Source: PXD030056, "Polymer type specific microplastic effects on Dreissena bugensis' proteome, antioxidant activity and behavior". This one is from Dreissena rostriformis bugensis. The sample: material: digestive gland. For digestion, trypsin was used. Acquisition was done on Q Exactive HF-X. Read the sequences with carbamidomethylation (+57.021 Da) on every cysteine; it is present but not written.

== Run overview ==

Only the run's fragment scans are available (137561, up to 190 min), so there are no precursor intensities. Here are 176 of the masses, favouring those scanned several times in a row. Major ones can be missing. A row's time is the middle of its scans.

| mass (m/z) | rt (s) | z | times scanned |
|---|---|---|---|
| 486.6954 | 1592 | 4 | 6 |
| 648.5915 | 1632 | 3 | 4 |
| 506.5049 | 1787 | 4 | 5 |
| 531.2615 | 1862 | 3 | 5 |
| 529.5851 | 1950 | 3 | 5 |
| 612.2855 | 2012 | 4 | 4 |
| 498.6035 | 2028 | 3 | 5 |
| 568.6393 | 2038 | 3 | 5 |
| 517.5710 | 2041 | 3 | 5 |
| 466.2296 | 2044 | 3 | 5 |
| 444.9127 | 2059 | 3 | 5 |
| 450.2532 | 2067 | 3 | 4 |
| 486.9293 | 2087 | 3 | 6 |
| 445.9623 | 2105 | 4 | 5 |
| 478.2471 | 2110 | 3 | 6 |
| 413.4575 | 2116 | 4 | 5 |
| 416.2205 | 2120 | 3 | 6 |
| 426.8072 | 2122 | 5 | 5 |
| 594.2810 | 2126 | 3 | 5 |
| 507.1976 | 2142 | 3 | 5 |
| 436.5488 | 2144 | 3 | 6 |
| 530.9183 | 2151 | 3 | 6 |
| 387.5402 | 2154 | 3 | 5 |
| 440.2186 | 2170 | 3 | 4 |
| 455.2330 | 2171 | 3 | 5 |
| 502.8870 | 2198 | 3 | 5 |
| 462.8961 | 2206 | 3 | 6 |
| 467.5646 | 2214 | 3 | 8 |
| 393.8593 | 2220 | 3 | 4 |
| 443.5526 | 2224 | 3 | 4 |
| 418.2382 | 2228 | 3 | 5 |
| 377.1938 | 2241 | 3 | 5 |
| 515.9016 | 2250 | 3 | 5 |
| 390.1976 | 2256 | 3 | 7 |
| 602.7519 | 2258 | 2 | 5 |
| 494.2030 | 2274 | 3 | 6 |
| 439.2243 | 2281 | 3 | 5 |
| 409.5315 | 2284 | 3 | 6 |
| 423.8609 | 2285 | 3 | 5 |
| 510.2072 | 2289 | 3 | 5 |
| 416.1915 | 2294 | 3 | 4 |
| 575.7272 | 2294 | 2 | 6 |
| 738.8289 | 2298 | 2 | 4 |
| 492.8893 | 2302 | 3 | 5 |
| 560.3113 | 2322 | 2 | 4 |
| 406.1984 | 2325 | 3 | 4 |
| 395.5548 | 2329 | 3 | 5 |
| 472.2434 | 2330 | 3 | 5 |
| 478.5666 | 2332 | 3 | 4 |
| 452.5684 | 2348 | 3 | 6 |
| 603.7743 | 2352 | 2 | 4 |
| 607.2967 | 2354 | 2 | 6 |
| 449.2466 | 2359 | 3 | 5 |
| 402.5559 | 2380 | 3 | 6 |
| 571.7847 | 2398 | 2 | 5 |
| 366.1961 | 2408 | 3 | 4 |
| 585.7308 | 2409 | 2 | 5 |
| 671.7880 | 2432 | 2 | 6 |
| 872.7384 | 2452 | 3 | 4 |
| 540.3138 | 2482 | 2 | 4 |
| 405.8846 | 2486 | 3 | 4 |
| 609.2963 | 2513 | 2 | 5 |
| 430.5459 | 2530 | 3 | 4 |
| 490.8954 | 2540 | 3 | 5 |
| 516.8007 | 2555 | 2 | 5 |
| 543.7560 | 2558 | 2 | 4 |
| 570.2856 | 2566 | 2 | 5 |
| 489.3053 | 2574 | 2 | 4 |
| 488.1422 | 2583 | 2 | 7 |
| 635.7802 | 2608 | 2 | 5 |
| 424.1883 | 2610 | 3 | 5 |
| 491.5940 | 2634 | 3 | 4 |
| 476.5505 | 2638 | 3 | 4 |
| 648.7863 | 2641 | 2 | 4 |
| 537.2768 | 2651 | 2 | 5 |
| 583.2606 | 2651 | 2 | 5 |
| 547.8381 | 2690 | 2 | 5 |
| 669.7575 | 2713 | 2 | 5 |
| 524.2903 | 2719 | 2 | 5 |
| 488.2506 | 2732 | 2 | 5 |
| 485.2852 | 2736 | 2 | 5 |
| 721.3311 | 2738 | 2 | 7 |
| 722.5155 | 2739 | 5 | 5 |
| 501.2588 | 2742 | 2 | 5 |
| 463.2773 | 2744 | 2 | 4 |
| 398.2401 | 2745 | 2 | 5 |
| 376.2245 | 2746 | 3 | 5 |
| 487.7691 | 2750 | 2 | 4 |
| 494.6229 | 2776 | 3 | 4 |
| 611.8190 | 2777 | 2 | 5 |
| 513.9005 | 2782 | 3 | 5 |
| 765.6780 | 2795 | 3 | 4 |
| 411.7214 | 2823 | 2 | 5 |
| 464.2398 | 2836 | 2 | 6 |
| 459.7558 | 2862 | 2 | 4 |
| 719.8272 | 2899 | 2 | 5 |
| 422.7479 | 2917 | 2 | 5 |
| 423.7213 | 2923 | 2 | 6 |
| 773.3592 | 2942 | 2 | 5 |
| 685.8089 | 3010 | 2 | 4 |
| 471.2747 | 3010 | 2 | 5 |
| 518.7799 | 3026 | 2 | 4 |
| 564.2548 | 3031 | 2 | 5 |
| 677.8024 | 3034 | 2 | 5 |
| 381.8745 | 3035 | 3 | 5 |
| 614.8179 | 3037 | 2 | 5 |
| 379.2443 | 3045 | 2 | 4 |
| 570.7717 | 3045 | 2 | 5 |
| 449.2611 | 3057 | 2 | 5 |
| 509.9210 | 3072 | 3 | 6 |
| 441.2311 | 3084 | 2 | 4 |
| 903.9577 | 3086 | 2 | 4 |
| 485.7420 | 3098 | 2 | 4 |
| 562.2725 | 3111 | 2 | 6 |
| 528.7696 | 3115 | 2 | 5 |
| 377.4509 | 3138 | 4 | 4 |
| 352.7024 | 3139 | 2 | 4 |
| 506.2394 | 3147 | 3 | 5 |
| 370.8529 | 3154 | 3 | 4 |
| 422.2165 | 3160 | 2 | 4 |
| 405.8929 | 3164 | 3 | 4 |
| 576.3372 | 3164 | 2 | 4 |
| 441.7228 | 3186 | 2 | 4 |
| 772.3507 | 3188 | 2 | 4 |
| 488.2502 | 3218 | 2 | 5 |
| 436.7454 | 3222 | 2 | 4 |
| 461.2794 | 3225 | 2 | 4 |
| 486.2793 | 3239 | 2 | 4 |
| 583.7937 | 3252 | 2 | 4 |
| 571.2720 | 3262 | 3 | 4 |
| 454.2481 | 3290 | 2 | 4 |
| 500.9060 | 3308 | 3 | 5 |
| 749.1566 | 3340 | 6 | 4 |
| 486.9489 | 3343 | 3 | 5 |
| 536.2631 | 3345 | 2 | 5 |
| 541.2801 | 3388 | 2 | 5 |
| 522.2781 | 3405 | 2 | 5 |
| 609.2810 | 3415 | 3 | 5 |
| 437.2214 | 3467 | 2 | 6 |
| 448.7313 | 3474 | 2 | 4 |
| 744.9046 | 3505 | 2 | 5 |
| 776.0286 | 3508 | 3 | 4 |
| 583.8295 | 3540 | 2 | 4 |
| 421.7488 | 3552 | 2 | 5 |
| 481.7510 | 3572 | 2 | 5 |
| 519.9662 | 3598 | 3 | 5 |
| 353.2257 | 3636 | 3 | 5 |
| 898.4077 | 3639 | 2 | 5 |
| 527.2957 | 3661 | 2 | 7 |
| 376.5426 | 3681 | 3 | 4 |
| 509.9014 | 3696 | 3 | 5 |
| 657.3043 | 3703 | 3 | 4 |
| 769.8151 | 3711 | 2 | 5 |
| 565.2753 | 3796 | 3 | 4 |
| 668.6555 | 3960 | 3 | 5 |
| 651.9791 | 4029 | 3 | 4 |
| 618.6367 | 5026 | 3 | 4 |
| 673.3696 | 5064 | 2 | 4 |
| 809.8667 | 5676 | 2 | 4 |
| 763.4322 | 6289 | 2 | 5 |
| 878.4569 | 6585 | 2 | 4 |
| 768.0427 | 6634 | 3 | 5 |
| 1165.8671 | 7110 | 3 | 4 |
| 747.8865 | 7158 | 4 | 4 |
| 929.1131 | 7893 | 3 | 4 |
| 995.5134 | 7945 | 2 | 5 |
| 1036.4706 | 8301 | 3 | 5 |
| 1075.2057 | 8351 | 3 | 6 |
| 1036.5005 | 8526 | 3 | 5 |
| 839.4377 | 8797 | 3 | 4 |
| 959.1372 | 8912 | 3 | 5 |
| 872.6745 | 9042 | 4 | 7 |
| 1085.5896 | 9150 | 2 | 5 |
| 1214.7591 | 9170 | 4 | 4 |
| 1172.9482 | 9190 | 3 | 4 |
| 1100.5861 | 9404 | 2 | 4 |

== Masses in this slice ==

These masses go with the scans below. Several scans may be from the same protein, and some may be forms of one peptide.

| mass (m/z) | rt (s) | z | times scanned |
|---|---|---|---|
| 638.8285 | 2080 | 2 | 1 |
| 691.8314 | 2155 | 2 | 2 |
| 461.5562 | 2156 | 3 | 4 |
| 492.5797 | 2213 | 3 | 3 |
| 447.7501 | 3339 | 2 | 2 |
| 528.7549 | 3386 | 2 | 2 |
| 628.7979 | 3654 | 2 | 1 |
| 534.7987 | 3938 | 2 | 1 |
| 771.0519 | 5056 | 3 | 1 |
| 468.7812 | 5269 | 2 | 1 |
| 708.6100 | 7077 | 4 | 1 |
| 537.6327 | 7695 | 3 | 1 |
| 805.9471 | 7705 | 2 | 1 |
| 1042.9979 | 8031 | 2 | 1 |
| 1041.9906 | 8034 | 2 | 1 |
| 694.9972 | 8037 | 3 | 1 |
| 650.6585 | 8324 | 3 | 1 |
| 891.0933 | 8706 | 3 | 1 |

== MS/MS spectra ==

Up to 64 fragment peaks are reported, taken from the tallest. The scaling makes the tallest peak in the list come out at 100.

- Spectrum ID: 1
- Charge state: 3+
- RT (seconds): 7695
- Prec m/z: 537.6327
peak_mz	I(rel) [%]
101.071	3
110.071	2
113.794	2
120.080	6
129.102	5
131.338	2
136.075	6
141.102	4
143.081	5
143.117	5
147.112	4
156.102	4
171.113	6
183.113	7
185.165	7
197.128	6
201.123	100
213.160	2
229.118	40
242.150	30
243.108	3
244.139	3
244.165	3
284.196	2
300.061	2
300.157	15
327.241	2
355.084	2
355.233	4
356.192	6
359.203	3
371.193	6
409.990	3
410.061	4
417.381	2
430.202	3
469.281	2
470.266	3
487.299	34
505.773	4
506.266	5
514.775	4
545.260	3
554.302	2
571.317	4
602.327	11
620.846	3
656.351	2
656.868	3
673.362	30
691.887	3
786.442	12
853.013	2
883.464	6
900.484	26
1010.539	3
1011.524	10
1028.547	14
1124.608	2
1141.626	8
Peak identities: 101.071 (Q immonium); 129.102 (y1-H2O); 143.081 (int AA); 143.117 (int AV-CO); 147.112 (y1); 171.113 (int AV); 185.165 (int VI-CO); 201.123 (a2); 213.160 (int VI); 229.118 (b2); 242.150 (int IQ); 243.108 (int QN); 244.139 (int SR); 244.165 (y2); 284.196 (int AVI); 300.157 (b3); 355.233 (int LAAV); 356.192 (int IQN); 371.193 (b4); 430.202 (int ADSR); 469.281 (y4-H2O); 470.266 (b5); 487.299 (y4); 505.773 (y9-H2O^2); 506.266 (y9-NH3^2); 514.775 (y9^2); 571.317 (y10^2); 602.327 (y5); 620.846 (y11^2); 673.362 (y6); 691.887 (y13^2); 786.442 (y7); 883.464 (y8-NH3); 900.484 (y8); 1010.539 (y9-H2O); 1011.524 (y9-NH3); 1028.547 (y9); 1124.608 (b11); 1141.626 (y10)
Call: DLAAVIQNIADSRPK (prob. 0.99)
Protein: Adenylate kinase 7 (DPMN_102032, A0A9D4LKD8, Dreissena polymorpha)

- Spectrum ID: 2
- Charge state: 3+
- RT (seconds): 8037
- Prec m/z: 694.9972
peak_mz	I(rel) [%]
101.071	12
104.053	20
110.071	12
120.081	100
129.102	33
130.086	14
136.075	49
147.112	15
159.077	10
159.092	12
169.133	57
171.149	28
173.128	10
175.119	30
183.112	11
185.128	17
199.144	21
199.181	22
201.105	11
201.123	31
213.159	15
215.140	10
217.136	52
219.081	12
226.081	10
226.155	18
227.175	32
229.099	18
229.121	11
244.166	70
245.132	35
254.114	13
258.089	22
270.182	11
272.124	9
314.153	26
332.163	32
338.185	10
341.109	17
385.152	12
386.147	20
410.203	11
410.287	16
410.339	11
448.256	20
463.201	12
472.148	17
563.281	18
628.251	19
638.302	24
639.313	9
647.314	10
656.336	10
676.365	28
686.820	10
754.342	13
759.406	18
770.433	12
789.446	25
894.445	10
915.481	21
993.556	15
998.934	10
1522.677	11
Peak identities: 101.071 (Q immonium); 104.053 (M immonium); 120.081 (F immonium); 129.102 (y1-H2O); 130.086 (y1-NH3); 147.112 (y1); 217.136 (a2); 226.155 (y2-H2O); 244.166 (y2); 245.132 (b2); 314.153 (b3-H2O); 332.163 (b3); 386.147 (int PCQ); 448.256 (y4); 463.201 (b4); 563.281 (y5); 628.251 (int PCQNQ); 676.365 (y6); 789.446 (y7)
Call: LMSMPCQNQGFILDGFPK (prob. 0.99)
Protein: Adenylate kinase 7 (DPMN_102032, A0A9D4LKD8, Dreissena polymorpha)

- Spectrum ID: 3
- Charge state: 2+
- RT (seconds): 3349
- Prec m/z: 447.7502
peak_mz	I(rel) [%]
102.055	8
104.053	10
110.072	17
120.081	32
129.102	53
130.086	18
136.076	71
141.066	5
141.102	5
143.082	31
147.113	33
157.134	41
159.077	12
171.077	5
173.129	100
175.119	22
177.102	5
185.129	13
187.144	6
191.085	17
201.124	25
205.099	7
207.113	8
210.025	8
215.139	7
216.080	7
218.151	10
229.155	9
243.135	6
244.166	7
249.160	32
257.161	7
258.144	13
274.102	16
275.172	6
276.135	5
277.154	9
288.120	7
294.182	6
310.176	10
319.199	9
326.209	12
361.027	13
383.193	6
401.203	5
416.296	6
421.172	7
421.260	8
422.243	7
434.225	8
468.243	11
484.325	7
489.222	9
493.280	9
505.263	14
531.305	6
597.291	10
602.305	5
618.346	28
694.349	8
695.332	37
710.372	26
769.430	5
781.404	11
Peak identities: 129.102 (y1-H2O); 130.086 (y1-NH3); 136.076 (Y immonium); 147.113 (y1); 201.124 (y2-NH3); 218.151 (y2); 249.160 (a2); 277.154 (b2); 288.120 (int ADT); 319.199 (y3); 401.203 (int LADT); 434.225 (y4); 505.263 (y5); 618.346 (y6); 781.404 (y7)
Call: LYLADTAK (prob. 0.98)
Protein: Neurobeachin (DPMN_159519, A0A9D4ELK2, Dreissena polymorpha)

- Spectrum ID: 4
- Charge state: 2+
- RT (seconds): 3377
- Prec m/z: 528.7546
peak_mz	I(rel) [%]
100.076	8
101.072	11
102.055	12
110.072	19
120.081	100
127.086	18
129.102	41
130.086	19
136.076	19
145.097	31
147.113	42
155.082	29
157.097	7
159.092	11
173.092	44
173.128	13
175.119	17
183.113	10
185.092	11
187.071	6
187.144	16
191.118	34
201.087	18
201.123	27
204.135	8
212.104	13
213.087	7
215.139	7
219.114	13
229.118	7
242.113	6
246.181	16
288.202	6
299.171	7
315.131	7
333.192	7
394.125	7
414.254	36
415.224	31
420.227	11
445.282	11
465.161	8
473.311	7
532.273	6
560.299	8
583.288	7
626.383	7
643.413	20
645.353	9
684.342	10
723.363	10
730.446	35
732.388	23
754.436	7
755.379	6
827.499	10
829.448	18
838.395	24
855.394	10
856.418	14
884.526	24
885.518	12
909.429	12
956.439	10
Peak identities: 101.072 (Q immonium); 120.081 (F immonium); 129.102 (y1-H2O); 130.086 (y1-NH3); 136.076 (Y immonium); 147.113 (y1); 191.118 (a2); 219.114 (b2); 246.181 (y2); 299.171 (int AQV); 315.131 (int DAQ); 394.125 (int DYD); 445.282 (y4); 465.161 (int ADYD); 560.299 (y5); 723.363 (y6); 838.395 (y7); 909.429 (y8)
Call: FADYDAQVK (prob. 0.99)
Protein: TAR DNA-binding protein 43 (DPMN_124095, A0A9D4JTI7, Dreissena polymorpha)

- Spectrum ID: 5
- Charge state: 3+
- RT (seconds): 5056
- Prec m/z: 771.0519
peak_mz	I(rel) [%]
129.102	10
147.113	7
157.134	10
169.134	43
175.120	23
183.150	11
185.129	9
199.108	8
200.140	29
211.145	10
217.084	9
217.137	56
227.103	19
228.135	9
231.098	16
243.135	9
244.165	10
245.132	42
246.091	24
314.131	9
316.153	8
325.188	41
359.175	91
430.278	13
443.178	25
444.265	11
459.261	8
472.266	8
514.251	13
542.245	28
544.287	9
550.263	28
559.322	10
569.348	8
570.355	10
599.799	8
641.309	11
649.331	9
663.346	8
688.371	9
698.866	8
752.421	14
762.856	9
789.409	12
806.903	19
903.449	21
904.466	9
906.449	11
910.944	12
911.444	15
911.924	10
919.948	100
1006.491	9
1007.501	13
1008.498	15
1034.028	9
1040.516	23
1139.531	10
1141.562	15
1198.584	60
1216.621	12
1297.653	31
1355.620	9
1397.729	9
Peak identities: 175.120 (y1); 183.150 (int LP-CO); 199.108 (int PE-CO); 200.140 (int NL-CO); 211.145 (int LP); 217.084 (int ES); 217.137 (a2); 227.103 (int PE); 228.135 (int NL); 231.098 (int TE); 245.132 (b2); 246.091 (int MN); 316.153 (int SEV); 325.188 (int NLP); 359.175 (b3); 430.278 (y4); 443.178 (int PESE); 542.245 (int PESEV); 559.322 (y5); 599.799 (y11^2); 649.331 (y12^2); 688.371 (y6); 698.866 (y13^2); 789.409 (y7); 806.903 (y15^2); 903.449 (y8); 910.944 (y17-H2O^2); 911.444 (y17-NH3^2); 919.948 (y17^2); 1040.516 (y9); 1141.562 (y10); 1198.584 (y11); 1297.653 (y12)
Call: IMNLPESEVVGTHNTEEGVVR isolated at M+1 (prob. 0.99)
Protein: Adenylate kinase 7 (DPMN_102032, A0A9D4LKD8, Dreissena polymorpha)

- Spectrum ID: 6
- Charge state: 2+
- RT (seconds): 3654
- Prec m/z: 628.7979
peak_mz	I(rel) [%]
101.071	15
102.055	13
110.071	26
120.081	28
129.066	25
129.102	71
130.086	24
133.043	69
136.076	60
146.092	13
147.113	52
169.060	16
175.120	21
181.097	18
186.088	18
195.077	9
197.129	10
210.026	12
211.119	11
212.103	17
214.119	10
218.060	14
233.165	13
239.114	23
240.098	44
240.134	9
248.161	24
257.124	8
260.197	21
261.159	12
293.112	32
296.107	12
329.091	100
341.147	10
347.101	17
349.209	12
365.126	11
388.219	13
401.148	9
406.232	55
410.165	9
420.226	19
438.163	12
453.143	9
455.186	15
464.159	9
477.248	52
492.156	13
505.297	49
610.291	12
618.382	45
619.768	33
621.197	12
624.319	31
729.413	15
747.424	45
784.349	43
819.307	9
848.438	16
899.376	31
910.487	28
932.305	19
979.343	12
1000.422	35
Peak identities: 102.055 (a1); 129.102 (y1-H2O); 130.086 (y1-NH3); 133.043 (C(cam) immonium); 136.076 (Y immonium); 147.113 (y1); 169.060 (b2-H2O); 248.161 (y2); 329.091 (b3-H2O); 347.101 (b3); 349.209 (y3); 388.219 (y4-H2O); 406.232 (y4); 453.143 (int CYE); 492.156 (b4-H2O); 505.297 (y5); 618.382 (y6); 621.197 (b5-H2O); 729.413 (y7-H2O); 747.424 (y7); 910.487 (y8)
Call: EGCYEIVGTTK (prob. 0.99)
Protein: Adenylate kinase 7 (DPMN_102032, A0A9D4LKD8, Dreissena polymorpha)

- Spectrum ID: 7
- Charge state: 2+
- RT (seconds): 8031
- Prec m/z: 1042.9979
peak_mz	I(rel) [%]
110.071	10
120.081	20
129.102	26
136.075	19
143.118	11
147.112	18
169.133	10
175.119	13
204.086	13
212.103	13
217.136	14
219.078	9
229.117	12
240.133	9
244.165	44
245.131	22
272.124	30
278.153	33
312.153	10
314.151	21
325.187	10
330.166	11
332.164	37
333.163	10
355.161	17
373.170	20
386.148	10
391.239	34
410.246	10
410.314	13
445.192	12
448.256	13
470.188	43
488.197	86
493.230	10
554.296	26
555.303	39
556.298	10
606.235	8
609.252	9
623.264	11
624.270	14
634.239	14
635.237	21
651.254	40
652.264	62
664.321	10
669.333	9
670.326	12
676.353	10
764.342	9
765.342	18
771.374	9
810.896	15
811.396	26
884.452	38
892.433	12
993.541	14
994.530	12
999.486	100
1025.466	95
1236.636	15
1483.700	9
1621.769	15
Peak identities: 120.081 (F immonium); 129.102 (y1-H2O); 147.112 (y1); 217.136 (a2); 244.165 (y2); 245.131 (b2); 314.151 (b3-H2O); 332.164 (b3); 386.148 (int PCQ); 391.239 (y3); 445.192 (b4-H2O); 448.256 (y4); 811.396 (y14^2); 993.541 (y9); 1236.636 (y11); 1621.769 (y14)
Call: LMSMPCQN[Deamidated]QGFILDGFPK isolated at M+1 (prob. 0.60) or LMSMPCQNQ[Deamidated]GFILDGFPK isolated at M+1 (prob. 0.20) or LMSMPCQNQGFILDGFPK isolated at M+2 (prob. 0.10)
The extra dalton could be deamidation or an isotope peak.
Protein: Adenylate kinase 7 (DPMN_102032, A0A9D4LKD8, Dreissena polymorpha)

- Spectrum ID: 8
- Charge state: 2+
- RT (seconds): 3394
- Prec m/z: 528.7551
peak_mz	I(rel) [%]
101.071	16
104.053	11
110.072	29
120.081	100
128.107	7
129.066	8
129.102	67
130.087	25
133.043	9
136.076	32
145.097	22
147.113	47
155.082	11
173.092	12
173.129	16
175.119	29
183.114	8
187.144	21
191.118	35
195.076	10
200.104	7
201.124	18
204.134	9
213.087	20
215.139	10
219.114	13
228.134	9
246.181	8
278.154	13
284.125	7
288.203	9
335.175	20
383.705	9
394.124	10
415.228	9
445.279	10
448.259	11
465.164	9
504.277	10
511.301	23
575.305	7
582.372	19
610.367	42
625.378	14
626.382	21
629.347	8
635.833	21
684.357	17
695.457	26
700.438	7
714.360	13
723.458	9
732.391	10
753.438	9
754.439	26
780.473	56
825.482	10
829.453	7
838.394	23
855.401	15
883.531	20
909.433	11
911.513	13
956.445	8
The same precursor as scan 4 and at about the same time. Shared peaks include scan 4's b2, y1, y2, y4, y7 and y8.
Peak identities: 101.071 (Q immonium); 120.081 (F immonium); 129.102 (y1-H2O); 130.087 (y1-NH3); 136.076 (Y immonium); 147.113 (y1); 191.118 (a2); 219.114 (b2); 246.181 (y2); 394.124 (int DYD); 445.279 (y4); 465.164 (int ADYD); 838.394 (y7); 909.433 (y8)
Call: FADYDAQVK (prob. 0.99)
Protein: TAR DNA-binding protein 43 (DPMN_124095, A0A9D4JTI7, Dreissena polymorpha)

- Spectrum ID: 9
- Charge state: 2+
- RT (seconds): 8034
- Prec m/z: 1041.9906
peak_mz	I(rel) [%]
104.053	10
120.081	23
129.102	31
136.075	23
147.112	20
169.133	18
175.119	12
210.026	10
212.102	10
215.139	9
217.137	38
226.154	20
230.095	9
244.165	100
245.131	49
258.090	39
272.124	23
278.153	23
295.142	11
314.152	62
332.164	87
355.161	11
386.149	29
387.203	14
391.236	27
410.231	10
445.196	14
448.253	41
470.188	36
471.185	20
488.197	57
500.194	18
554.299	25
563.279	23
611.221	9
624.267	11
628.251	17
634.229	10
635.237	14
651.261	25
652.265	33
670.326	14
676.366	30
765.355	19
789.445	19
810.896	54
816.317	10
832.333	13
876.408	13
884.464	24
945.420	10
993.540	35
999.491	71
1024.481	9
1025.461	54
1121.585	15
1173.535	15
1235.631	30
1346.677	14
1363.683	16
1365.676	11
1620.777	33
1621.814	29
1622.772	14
The same neutral mass as scan 2, at another charge and at about the same time. Shared peaks include scan 2's b2, b3, y1, y2, y4, y5, y6 and y7.
Peak identities: 104.053 (M immonium); 120.081 (F immonium); 129.102 (y1-H2O); 147.112 (y1); 217.137 (a2); 226.154 (y2-H2O); 230.095 (int PC-CO); 244.165 (y2); 245.131 (b2); 258.090 (int PC); 314.152 (b3-H2O); 332.164 (b3); 386.149 (int PCQ); 391.236 (y3); 445.196 (b4-H2O); 448.253 (y4); 500.194 (int PCQN); 563.279 (y5); 628.251 (int PCQNQ); 676.366 (y6); 789.445 (y7); 810.896 (y14^2); 876.408 (y15^2); 993.540 (y9); 1121.585 (y10); 1235.631 (y11); 1346.677 (y12-NH3); 1363.683 (y12); 1620.777 (y14)
Call: LMSMPCQNQGFILDGFPK (prob. 0.99)
Protein: Adenylate kinase 7 (DPMN_102032, A0A9D4LKD8, Dreissena polymorpha)

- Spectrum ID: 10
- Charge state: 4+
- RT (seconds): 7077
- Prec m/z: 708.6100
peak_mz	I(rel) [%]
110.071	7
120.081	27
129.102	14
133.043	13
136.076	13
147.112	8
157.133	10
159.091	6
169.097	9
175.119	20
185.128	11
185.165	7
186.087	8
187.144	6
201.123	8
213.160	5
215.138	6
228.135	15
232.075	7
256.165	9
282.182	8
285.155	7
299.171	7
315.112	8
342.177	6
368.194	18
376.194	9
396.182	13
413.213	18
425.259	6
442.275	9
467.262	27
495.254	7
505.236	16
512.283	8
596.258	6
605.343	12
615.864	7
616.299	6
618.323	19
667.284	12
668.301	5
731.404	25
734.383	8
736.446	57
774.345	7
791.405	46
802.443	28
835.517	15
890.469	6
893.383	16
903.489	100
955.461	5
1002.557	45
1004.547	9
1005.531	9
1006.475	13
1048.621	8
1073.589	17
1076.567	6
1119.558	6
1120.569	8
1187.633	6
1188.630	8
Peak identities: 110.071 (H immonium); 120.081 (F immonium); 133.043 (C(cam) immonium); 159.091 (W immonium); 175.119 (y1); 342.177 (int QNV); 425.259 (y3); 596.258 (b5); 667.284 (b6); 736.446 (y6); 835.517 (y7); 893.383 (b8); 1006.475 (b9); 1048.621 (y9); 1119.558 (b10); 1120.569 (b10+i)
Call: SAWHNAPELLCFGNGQNVVPTIHIR isolated at M+1 (prob. 0.70) or SAWHNAPELLCFGN[Deamidated]GQNVVPTIHIR (prob. 0.15)
The extra dalton could be deamidation or an isotope peak.
Protein: Adenylate kinase 7 (DPMN_102032, A0A9D4LKD8, Dreissena polymorpha)

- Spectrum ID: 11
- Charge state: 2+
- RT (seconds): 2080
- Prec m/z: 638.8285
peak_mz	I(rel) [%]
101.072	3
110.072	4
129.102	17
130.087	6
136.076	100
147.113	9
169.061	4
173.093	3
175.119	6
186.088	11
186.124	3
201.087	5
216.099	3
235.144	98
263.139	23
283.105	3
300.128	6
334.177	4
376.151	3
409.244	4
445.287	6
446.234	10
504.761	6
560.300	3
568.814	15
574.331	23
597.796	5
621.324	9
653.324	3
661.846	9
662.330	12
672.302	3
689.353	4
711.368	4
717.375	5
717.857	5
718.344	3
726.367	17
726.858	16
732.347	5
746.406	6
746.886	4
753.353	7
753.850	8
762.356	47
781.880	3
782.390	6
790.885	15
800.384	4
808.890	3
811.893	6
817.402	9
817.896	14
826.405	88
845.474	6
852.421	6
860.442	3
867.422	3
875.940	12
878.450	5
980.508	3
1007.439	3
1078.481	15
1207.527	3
Peak identities: 101.072 (Q immonium); 129.102 (y1-H2O); 130.087 (y1-NH3); 136.076 (Y immonium); 147.113 (y1); 169.061 (b2-NH3); 186.088 (b2); 283.105 (b3-NH3); 300.128 (b3); 409.244 (y3); 746.406 (y6-NH3); 860.442 (y7-H2O); 878.450 (y7)
Call: GQNVDKPEYVK (prob. 0.55)
Protein: Adenylate kinase 7 (DPMN_102032, A0A9D4LKD8, Dreissena polymorpha), if the peptide is right

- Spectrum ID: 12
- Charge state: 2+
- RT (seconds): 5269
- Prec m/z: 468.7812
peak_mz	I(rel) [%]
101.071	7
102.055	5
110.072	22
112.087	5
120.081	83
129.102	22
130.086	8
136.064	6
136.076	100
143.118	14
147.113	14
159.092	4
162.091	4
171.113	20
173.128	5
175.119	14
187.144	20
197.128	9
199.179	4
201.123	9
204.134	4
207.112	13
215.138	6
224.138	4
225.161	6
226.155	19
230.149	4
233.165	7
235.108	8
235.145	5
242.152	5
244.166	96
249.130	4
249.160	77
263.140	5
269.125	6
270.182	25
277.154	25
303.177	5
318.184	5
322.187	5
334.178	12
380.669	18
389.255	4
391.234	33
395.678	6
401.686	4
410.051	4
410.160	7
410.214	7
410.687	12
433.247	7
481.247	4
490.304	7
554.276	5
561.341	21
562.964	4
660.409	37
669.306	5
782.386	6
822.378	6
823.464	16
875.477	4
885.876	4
Peak identities: 120.081 (F immonium); 129.102 (y1-H2O); 130.086 (y1-NH3); 136.076 (Y immonium); 143.118 (int VA-CO); 147.113 (y1); 171.113 (int VA); 226.155 (y2-H2O); 235.145 (int YV-CO); 244.166 (y2); 249.160 (a2); 263.140 (int YV); 270.182 (int VAV); 277.154 (b2); 318.184 (int AVF); 334.178 (int YVA); 391.234 (y3); 433.247 (int YVAV); 490.304 (y4); 561.341 (y5); 660.409 (y6)
Call: LYVAVFPK (prob. 0.99)
Protein: TAR DNA-binding protein 43 (DPMN_124095, A0A9D4JTI7, Dreissena polymorpha)

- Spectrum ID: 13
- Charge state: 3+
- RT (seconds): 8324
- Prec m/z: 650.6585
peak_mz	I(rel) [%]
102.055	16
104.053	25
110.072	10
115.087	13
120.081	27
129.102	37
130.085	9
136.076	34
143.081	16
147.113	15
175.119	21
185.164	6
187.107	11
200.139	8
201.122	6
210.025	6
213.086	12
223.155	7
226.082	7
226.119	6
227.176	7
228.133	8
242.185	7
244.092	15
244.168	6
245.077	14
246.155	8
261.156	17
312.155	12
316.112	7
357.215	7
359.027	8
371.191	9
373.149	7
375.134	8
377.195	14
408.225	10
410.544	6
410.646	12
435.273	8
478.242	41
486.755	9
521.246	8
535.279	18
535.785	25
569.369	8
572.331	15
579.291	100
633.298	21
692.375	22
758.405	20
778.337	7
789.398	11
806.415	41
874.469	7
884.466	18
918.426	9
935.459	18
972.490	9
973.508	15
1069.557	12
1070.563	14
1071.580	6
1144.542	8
Peak identities: 102.055 (E immonium); 104.053 (M immonium); 175.119 (y1); 242.185 (b2); 246.155 (y2); 316.112 (int DEA); 357.215 (b3); 375.134 (int MEN); 377.195 (y3); 478.242 (y4); 569.369 (b5); 579.291 (y5); 692.375 (y6); 789.398 (y7-NH3); 806.415 (y7); 884.466 (b8); 918.426 (y8-NH3); 935.459 (y8); 1144.542 (b10)
Call: LKDVIDEAMENLTTMAR (prob. 0.99)
Protein: Adenylate kinase 7 (DPMN_102032, A0A9D4LKD8, Dreissena polymorpha)

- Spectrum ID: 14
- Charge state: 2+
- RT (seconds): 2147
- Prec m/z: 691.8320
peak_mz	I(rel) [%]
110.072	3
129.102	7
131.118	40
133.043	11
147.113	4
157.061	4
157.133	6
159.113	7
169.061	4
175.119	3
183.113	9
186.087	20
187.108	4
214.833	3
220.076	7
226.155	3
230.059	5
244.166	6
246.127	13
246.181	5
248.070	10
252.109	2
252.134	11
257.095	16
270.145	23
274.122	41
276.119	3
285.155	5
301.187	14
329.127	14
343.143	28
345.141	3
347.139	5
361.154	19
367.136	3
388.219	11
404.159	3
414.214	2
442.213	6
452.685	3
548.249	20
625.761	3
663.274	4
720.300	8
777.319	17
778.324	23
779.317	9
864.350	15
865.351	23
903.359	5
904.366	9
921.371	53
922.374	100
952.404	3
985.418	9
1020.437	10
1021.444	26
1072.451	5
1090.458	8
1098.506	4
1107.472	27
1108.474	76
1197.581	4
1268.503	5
Peak identities: 110.072 (H immonium); 129.102 (y1-H2O); 147.113 (y1); 169.061 (b2-NH3); 186.087 (b2); 246.181 (y2); 285.155 (b3); 985.418 (y8); 1098.506 (y9); 1197.581 (y10)
Call: GQVLDEEHNDVK (prob. 0.90)
Protein: Flavin-containing monooxygenase (DPMN_135764, A0A9D4JEZ0, Dreissena polymorpha)

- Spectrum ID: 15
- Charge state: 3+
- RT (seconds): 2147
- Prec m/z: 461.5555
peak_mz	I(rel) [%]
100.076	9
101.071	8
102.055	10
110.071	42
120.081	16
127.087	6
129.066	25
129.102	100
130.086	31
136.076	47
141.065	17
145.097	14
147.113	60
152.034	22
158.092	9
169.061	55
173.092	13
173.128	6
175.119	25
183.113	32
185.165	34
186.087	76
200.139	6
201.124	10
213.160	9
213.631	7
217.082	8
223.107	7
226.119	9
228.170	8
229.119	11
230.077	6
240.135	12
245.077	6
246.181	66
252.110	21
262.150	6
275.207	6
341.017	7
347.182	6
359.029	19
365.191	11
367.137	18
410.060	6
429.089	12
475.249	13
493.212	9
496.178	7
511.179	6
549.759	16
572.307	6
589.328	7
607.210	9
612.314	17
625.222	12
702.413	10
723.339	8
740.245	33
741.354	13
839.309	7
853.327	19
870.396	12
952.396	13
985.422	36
Same neutral mass as scan 14, in a different charge state and at about the same time. Shared peaks include that scan's b2, y1, y2 and y8.
Peak identities: 101.071 (Q immonium); 102.055 (E immonium); 110.071 (H immonium); 129.102 (y1-H2O); 130.086 (y1-NH3); 147.113 (y1); 158.092 (a2); 169.061 (b2-NH3); 186.087 (b2); 228.170 (y2-H2O); 246.181 (y2); 367.137 (int HND); 475.249 (y4); 493.212 (y8^2); 496.178 (int EHND); 511.179 (int DEEH); 549.759 (y9^2); 612.314 (y5); 723.339 (y6-H2O); 741.354 (y6); 870.396 (y7); 985.422 (y8)
Call: GQVLDEEHNDVK (prob. 0.99)
Protein: Flavin-containing monooxygenase (DPMN_135764, A0A9D4JEZ0, Dreissena polymorpha)

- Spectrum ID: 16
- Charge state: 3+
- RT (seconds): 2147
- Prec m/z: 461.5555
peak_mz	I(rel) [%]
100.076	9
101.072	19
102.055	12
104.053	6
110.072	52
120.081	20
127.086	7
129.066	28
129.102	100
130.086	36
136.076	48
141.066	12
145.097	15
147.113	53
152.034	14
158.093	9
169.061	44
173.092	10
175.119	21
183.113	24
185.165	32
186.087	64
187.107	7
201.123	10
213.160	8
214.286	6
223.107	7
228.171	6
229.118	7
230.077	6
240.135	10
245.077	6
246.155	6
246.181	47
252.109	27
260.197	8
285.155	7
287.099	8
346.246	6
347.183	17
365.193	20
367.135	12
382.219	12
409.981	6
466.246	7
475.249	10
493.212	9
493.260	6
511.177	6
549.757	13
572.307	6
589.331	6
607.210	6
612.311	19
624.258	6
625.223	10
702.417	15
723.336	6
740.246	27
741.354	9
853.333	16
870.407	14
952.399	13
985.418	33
Same precursor as scan 15 and at about the same time. The peaks in common include that scan's y1, y2, y4, y5, y6, y8, y8^2 and y9^2.
Peak identities: 101.072 (Q immonium); 102.055 (E immonium); 110.072 (H immonium); 129.102 (y1-H2O); 130.086 (y1-NH3); 147.113 (y1); 158.093 (a2); 169.061 (b2-NH3); 186.087 (b2); 228.171 (y2-H2O); 246.181 (y2); 285.155 (b3); 367.135 (int HND); 475.249 (y4); 493.212 (y8^2); 511.177 (int DEEH); 549.757 (y9^2); 612.311 (y5); 723.336 (y6-H2O); 741.354 (y6); 985.418 (y8)
Call: GQVLDEEHNDVK (prob. 0.99)
Protein: Flavin-containing monooxygenase (DPMN_135764, A0A9D4JEZ0, Dreissena polymorpha)

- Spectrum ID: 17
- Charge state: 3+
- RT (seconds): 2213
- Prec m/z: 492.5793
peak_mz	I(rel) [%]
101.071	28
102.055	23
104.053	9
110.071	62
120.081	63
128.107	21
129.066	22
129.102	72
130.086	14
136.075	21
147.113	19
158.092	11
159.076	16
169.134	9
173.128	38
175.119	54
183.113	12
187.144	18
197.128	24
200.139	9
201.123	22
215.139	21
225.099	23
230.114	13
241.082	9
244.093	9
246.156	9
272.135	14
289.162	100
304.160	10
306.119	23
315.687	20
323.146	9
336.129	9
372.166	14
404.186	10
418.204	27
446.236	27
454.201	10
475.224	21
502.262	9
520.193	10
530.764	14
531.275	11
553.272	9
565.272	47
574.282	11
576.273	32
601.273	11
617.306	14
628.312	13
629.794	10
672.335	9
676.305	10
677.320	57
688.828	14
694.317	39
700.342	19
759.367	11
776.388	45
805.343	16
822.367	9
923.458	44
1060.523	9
Peak identities: 101.071 (Q immonium); 110.071 (H immonium); 120.081 (F immonium); 158.092 (y1-NH3); 173.128 (a2); 175.119 (y1); 183.113 (b2-H2O); 201.123 (b2); 225.099 (int SH); 230.114 (int TQ); 272.135 (y2-NH3); 289.162 (y2); 372.166 (int SHF); 404.186 (y3); 454.201 (int TQSH); 475.224 (y4); 530.764 (y9^2); 553.272 (b5); 565.272 (y10-H2O^2); 574.282 (y10^2); 576.273 (y5); 629.794 (y11-NH3^2); 677.320 (y6); 688.828 (y12^2); 700.342 (b6); 759.367 (y7-NH3); 776.388 (y7); 923.458 (y8); 1060.523 (y9)
Call: VTQSHFVTTADNR (prob. 0.99)
Protein: Neurobeachin (DPMN_159519, A0A9D4ELK2, Dreissena polymorpha)

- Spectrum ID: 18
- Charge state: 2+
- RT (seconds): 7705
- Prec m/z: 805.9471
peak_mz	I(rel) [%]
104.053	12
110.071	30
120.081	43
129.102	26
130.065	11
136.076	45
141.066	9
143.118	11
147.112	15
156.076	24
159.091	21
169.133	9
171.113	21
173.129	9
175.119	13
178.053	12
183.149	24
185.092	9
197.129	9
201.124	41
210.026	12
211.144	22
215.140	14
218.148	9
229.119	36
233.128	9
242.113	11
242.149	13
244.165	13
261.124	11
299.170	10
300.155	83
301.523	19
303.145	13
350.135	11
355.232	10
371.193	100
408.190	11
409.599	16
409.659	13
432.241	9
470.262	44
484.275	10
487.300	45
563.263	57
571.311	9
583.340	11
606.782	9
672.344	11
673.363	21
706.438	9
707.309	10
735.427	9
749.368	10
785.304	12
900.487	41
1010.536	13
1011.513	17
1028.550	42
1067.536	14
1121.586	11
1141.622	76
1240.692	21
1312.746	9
Same neutral mass as scan 1, in a different charge state and at about the same time. The peaks in common include that scan's y1, y2, y4, y6, y8, y9, y10 and y10^2.
Peak identities: 129.102 (y1-H2O); 143.118 (int AV-CO); 147.112 (y1); 171.113 (int AV); 201.124 (a2); 229.119 (b2); 242.149 (int IQ); 244.165 (y2); 299.170 (int NIA); 300.155 (b3); 355.232 (int LAAV); 371.193 (b4); 470.262 (b5); 487.300 (y4); 571.311 (y10^2); 583.340 (b6); 673.363 (y6); 900.487 (y8); 1010.536 (y9-H2O); 1011.513 (y9-NH3); 1028.550 (y9); 1141.622 (y10); 1240.692 (y11)
Call: DLAAVIQNIADSRPK (prob. 0.99)
Protein: Adenylate kinase 7 (DPMN_102032, A0A9D4LKD8, Dreissena polymorpha)

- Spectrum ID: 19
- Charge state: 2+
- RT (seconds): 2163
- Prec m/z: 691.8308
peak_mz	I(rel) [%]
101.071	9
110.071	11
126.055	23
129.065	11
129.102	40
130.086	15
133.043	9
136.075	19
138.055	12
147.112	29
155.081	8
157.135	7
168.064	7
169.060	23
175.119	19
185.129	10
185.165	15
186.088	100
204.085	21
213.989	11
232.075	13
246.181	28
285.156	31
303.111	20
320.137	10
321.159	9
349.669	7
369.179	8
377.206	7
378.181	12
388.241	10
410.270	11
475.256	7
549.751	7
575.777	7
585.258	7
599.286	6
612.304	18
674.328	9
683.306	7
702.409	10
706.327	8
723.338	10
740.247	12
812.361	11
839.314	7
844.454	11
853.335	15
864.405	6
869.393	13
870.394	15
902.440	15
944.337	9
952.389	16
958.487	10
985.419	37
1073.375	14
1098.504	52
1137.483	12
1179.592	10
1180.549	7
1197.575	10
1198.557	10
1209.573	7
Same neutral mass as scan 15, at another charge and at about the same time. Recurring here: that scan's b2, y1, y2, y4, y5, y7, y8 and y9^2.
Peak identities: 101.071 (Q immonium); 110.071 (H immonium); 129.102 (y1-H2O); 130.086 (y1-NH3); 147.112 (y1); 169.060 (b2-NH3); 186.088 (b2); 246.181 (y2); 285.156 (b3); 475.256 (y4); 549.751 (y9^2); 599.286 (y10^2); 612.304 (y5); 723.338 (y6-H2O); 870.394 (y7); 985.419 (y8); 1098.504 (y9); 1137.483 (b10); 1180.549 (y10-NH3); 1197.575 (y10)
Call: GQVLDEEHNDVK (prob. 0.99)
Protein: Flavin-containing monooxygenase (DPMN_135764, A0A9D4JEZ0, Dreissena polymorpha)

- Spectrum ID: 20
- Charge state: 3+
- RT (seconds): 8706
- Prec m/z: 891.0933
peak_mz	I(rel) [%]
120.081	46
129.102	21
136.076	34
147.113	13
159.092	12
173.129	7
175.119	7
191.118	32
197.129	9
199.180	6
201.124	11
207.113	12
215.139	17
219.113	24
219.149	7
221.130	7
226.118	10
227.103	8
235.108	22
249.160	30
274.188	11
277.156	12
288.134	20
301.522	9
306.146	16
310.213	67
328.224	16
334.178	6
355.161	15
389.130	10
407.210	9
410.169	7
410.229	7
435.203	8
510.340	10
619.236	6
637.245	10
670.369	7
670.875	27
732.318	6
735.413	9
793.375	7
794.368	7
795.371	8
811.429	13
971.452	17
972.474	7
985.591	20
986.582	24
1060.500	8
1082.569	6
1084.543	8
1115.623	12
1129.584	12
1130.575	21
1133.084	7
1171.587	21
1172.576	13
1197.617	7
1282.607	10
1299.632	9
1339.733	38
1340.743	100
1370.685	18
Peak identities: 120.081 (F immonium); 129.102 (y1-H2O); 147.113 (y1); 191.118 (a2); 219.113 (b2); 288.134 (b3-H2O); 306.146 (b3); 334.178 (int SFV); 389.130 (int SDAD); 435.203 (b4-H2O); 510.340 (y4); 811.429 (y7); 971.452 (y8); 1060.500 (y19^2); 1084.543 (y9); 1171.587 (y10); 1282.607 (y11-NH3); 1299.632 (y11); 1370.685 (y12)
Call: AFSFVTFSDADIAQSLCGEDHIIK (prob. 0.90)
Protein: TAR DNA-binding protein 43 (DPMN_124095, A0A9D4JTI7, Dreissena polymorpha)

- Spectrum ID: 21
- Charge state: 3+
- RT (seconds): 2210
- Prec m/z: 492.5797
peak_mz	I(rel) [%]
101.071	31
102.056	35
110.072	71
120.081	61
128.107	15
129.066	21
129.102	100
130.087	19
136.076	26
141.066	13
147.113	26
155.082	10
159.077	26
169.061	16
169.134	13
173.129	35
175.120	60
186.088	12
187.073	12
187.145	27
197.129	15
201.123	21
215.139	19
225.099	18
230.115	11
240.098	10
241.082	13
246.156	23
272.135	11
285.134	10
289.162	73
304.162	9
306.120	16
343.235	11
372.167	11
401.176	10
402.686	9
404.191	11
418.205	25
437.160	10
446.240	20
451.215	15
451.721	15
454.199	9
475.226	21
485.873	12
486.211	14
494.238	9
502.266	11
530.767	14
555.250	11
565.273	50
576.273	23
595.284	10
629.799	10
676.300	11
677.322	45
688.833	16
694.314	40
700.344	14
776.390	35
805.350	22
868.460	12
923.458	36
Same precursor as scan 17 and at about the same time. The peaks in common include that scan's y3, y4, y5, y6, y7, y8, y9^2 and y12^2.
Peak identities: 101.071 (Q immonium); 110.072 (H immonium); 120.081 (F immonium); 159.077 (int AD-CO); 173.129 (a2); 175.120 (y1); 187.073 (int AD); 201.123 (b2); 225.099 (int SH); 230.115 (int TQ); 272.135 (y2-NH3); 285.134 (int HF); 289.162 (y2); 372.167 (int SHF); 404.191 (y3); 475.226 (y4); 530.767 (y9^2); 565.273 (y10-H2O^2); 576.273 (y5); 629.799 (y11-NH3^2); 677.322 (y6); 688.833 (y12^2); 700.344 (b6); 776.390 (y7); 923.458 (y8)
Call: VTQSHFVTTADNR (prob. 0.99)
Protein: Neurobeachin (DPMN_159519, A0A9D4ELK2, Dreissena polymorpha)

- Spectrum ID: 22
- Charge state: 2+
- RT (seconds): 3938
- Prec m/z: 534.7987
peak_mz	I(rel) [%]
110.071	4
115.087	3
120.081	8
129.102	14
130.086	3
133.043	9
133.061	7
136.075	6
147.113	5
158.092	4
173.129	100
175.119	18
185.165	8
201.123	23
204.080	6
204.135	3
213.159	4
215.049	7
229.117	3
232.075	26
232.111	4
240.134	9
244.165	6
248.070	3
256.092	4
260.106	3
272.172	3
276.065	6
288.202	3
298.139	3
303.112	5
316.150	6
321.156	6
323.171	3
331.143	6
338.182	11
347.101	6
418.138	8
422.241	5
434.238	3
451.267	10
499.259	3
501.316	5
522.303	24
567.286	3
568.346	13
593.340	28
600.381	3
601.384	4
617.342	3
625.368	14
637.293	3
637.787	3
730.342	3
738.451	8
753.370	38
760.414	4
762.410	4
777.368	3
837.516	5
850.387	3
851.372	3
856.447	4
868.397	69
Peak identities: 129.102 (y1-H2O); 130.086 (y1-NH3); 133.043 (C(cam) immonium); 147.113 (y1); 204.080 (a2); 204.135 (y2); 232.075 (b2); 331.143 (b3); 568.346 (y6); 625.368 (y7); 738.451 (y8); 837.516 (y9)
Call: ACVLGPPAVGK (prob. 0.90)
Protein: Adenylate kinase 7 (DPMN_102032, A0A9D4LKD8, Dreissena polymorpha)

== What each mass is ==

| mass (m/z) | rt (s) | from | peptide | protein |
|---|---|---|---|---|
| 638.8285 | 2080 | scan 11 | GQNVDKPEYVK (uncertain) | Adenylate kinase 7 (A0A9D4LKD8), if the peptide is right |
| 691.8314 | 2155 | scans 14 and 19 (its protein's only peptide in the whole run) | GQVLDEEHNDVK | Flavin-containing monooxygenase (A0A9D4JEZ0) (rests on one peptide) |
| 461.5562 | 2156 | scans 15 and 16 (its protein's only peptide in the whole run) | GQVLDEEHNDVK | Flavin-containing monooxygenase (A0A9D4JEZ0) (rests on one peptide) |
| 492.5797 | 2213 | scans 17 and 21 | VTQSHFVTTADNR | Neurobeachin (A0A9D4ELK2) |
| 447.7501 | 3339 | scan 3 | LYLADTAK | Neurobeachin (A0A9D4ELK2) |
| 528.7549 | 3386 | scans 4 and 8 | FADYDAQVK | TAR DNA-binding protein 43 (A0A9D4JTI7) |
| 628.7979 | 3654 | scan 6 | EGCYEIVGTTK | Adenylate kinase 7 (A0A9D4LKD8) |
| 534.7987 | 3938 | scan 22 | ACVLGPPAVGK | Adenylate kinase 7 (A0A9D4LKD8) |
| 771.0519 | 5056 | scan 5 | IMNLPESEVVGTHNTEEGVVR isolated at M+1 | Adenylate kinase 7 (A0A9D4LKD8) |
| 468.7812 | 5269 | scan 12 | LYVAVFPK | TAR DNA-binding protein 43 (A0A9D4JTI7) |
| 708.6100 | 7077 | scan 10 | SAWHNAPELLCFGNGQNVVPTIHIR isolated at M+1 (uncertain) | Adenylate kinase 7 (A0A9D4LKD8) |
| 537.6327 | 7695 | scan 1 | DLAAVIQNIADSRPK | Adenylate kinase 7 (A0A9D4LKD8) |
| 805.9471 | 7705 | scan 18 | DLAAVIQNIADSRPK | Adenylate kinase 7 (A0A9D4LKD8) |
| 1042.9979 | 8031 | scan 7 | LMSMPCQN[Deamidated]QGFILDGFPK isolated at M+1 (uncertain) | Adenylate kinase 7 (A0A9D4LKD8) |
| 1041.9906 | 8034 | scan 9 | LMSMPCQNQGFILDGFPK | Adenylate kinase 7 (A0A9D4LKD8) |
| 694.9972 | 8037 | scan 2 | LMSMPCQNQGFILDGFPK | Adenylate kinase 7 (A0A9D4LKD8) |
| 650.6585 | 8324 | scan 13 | LKDVIDEAMENLTTMAR | Adenylate kinase 7 (A0A9D4LKD8) |
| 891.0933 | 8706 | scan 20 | AFSFVTFSDADIAQSLCGEDHIIK | TAR DNA-binding protein 43 (A0A9D4JTI7) |

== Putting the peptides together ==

- Scans 1, 2, 5, 6, 7, 9, 10, 13, 18 and 22: 7 peptides of Adenylate kinase 7 (DPMN_102032, A0A9D4LKD8, Dreissena polymorpha). These scans cover residues 63-73, 224-263, 362-372, 390-406, 454-471 and 520-540 of its 708 residues. Scan 11 may belong here too.
- Scans 3, 17 and 21: 2 peptides of Neurobeachin (DPMN_159519, A0A9D4ELK2, Dreissena polymorpha). These scans cover residues 492-504 and 518-525 of its 761 residues.
- Scans 4, 8, 12 and 20: 3 peptides of TAR DNA-binding protein 43 (DPMN_124095, A0A9D4JTI7, Dreissena polymorpha). These scans cover residues 72-79, 157-165 and 233-256 of its 460 residues.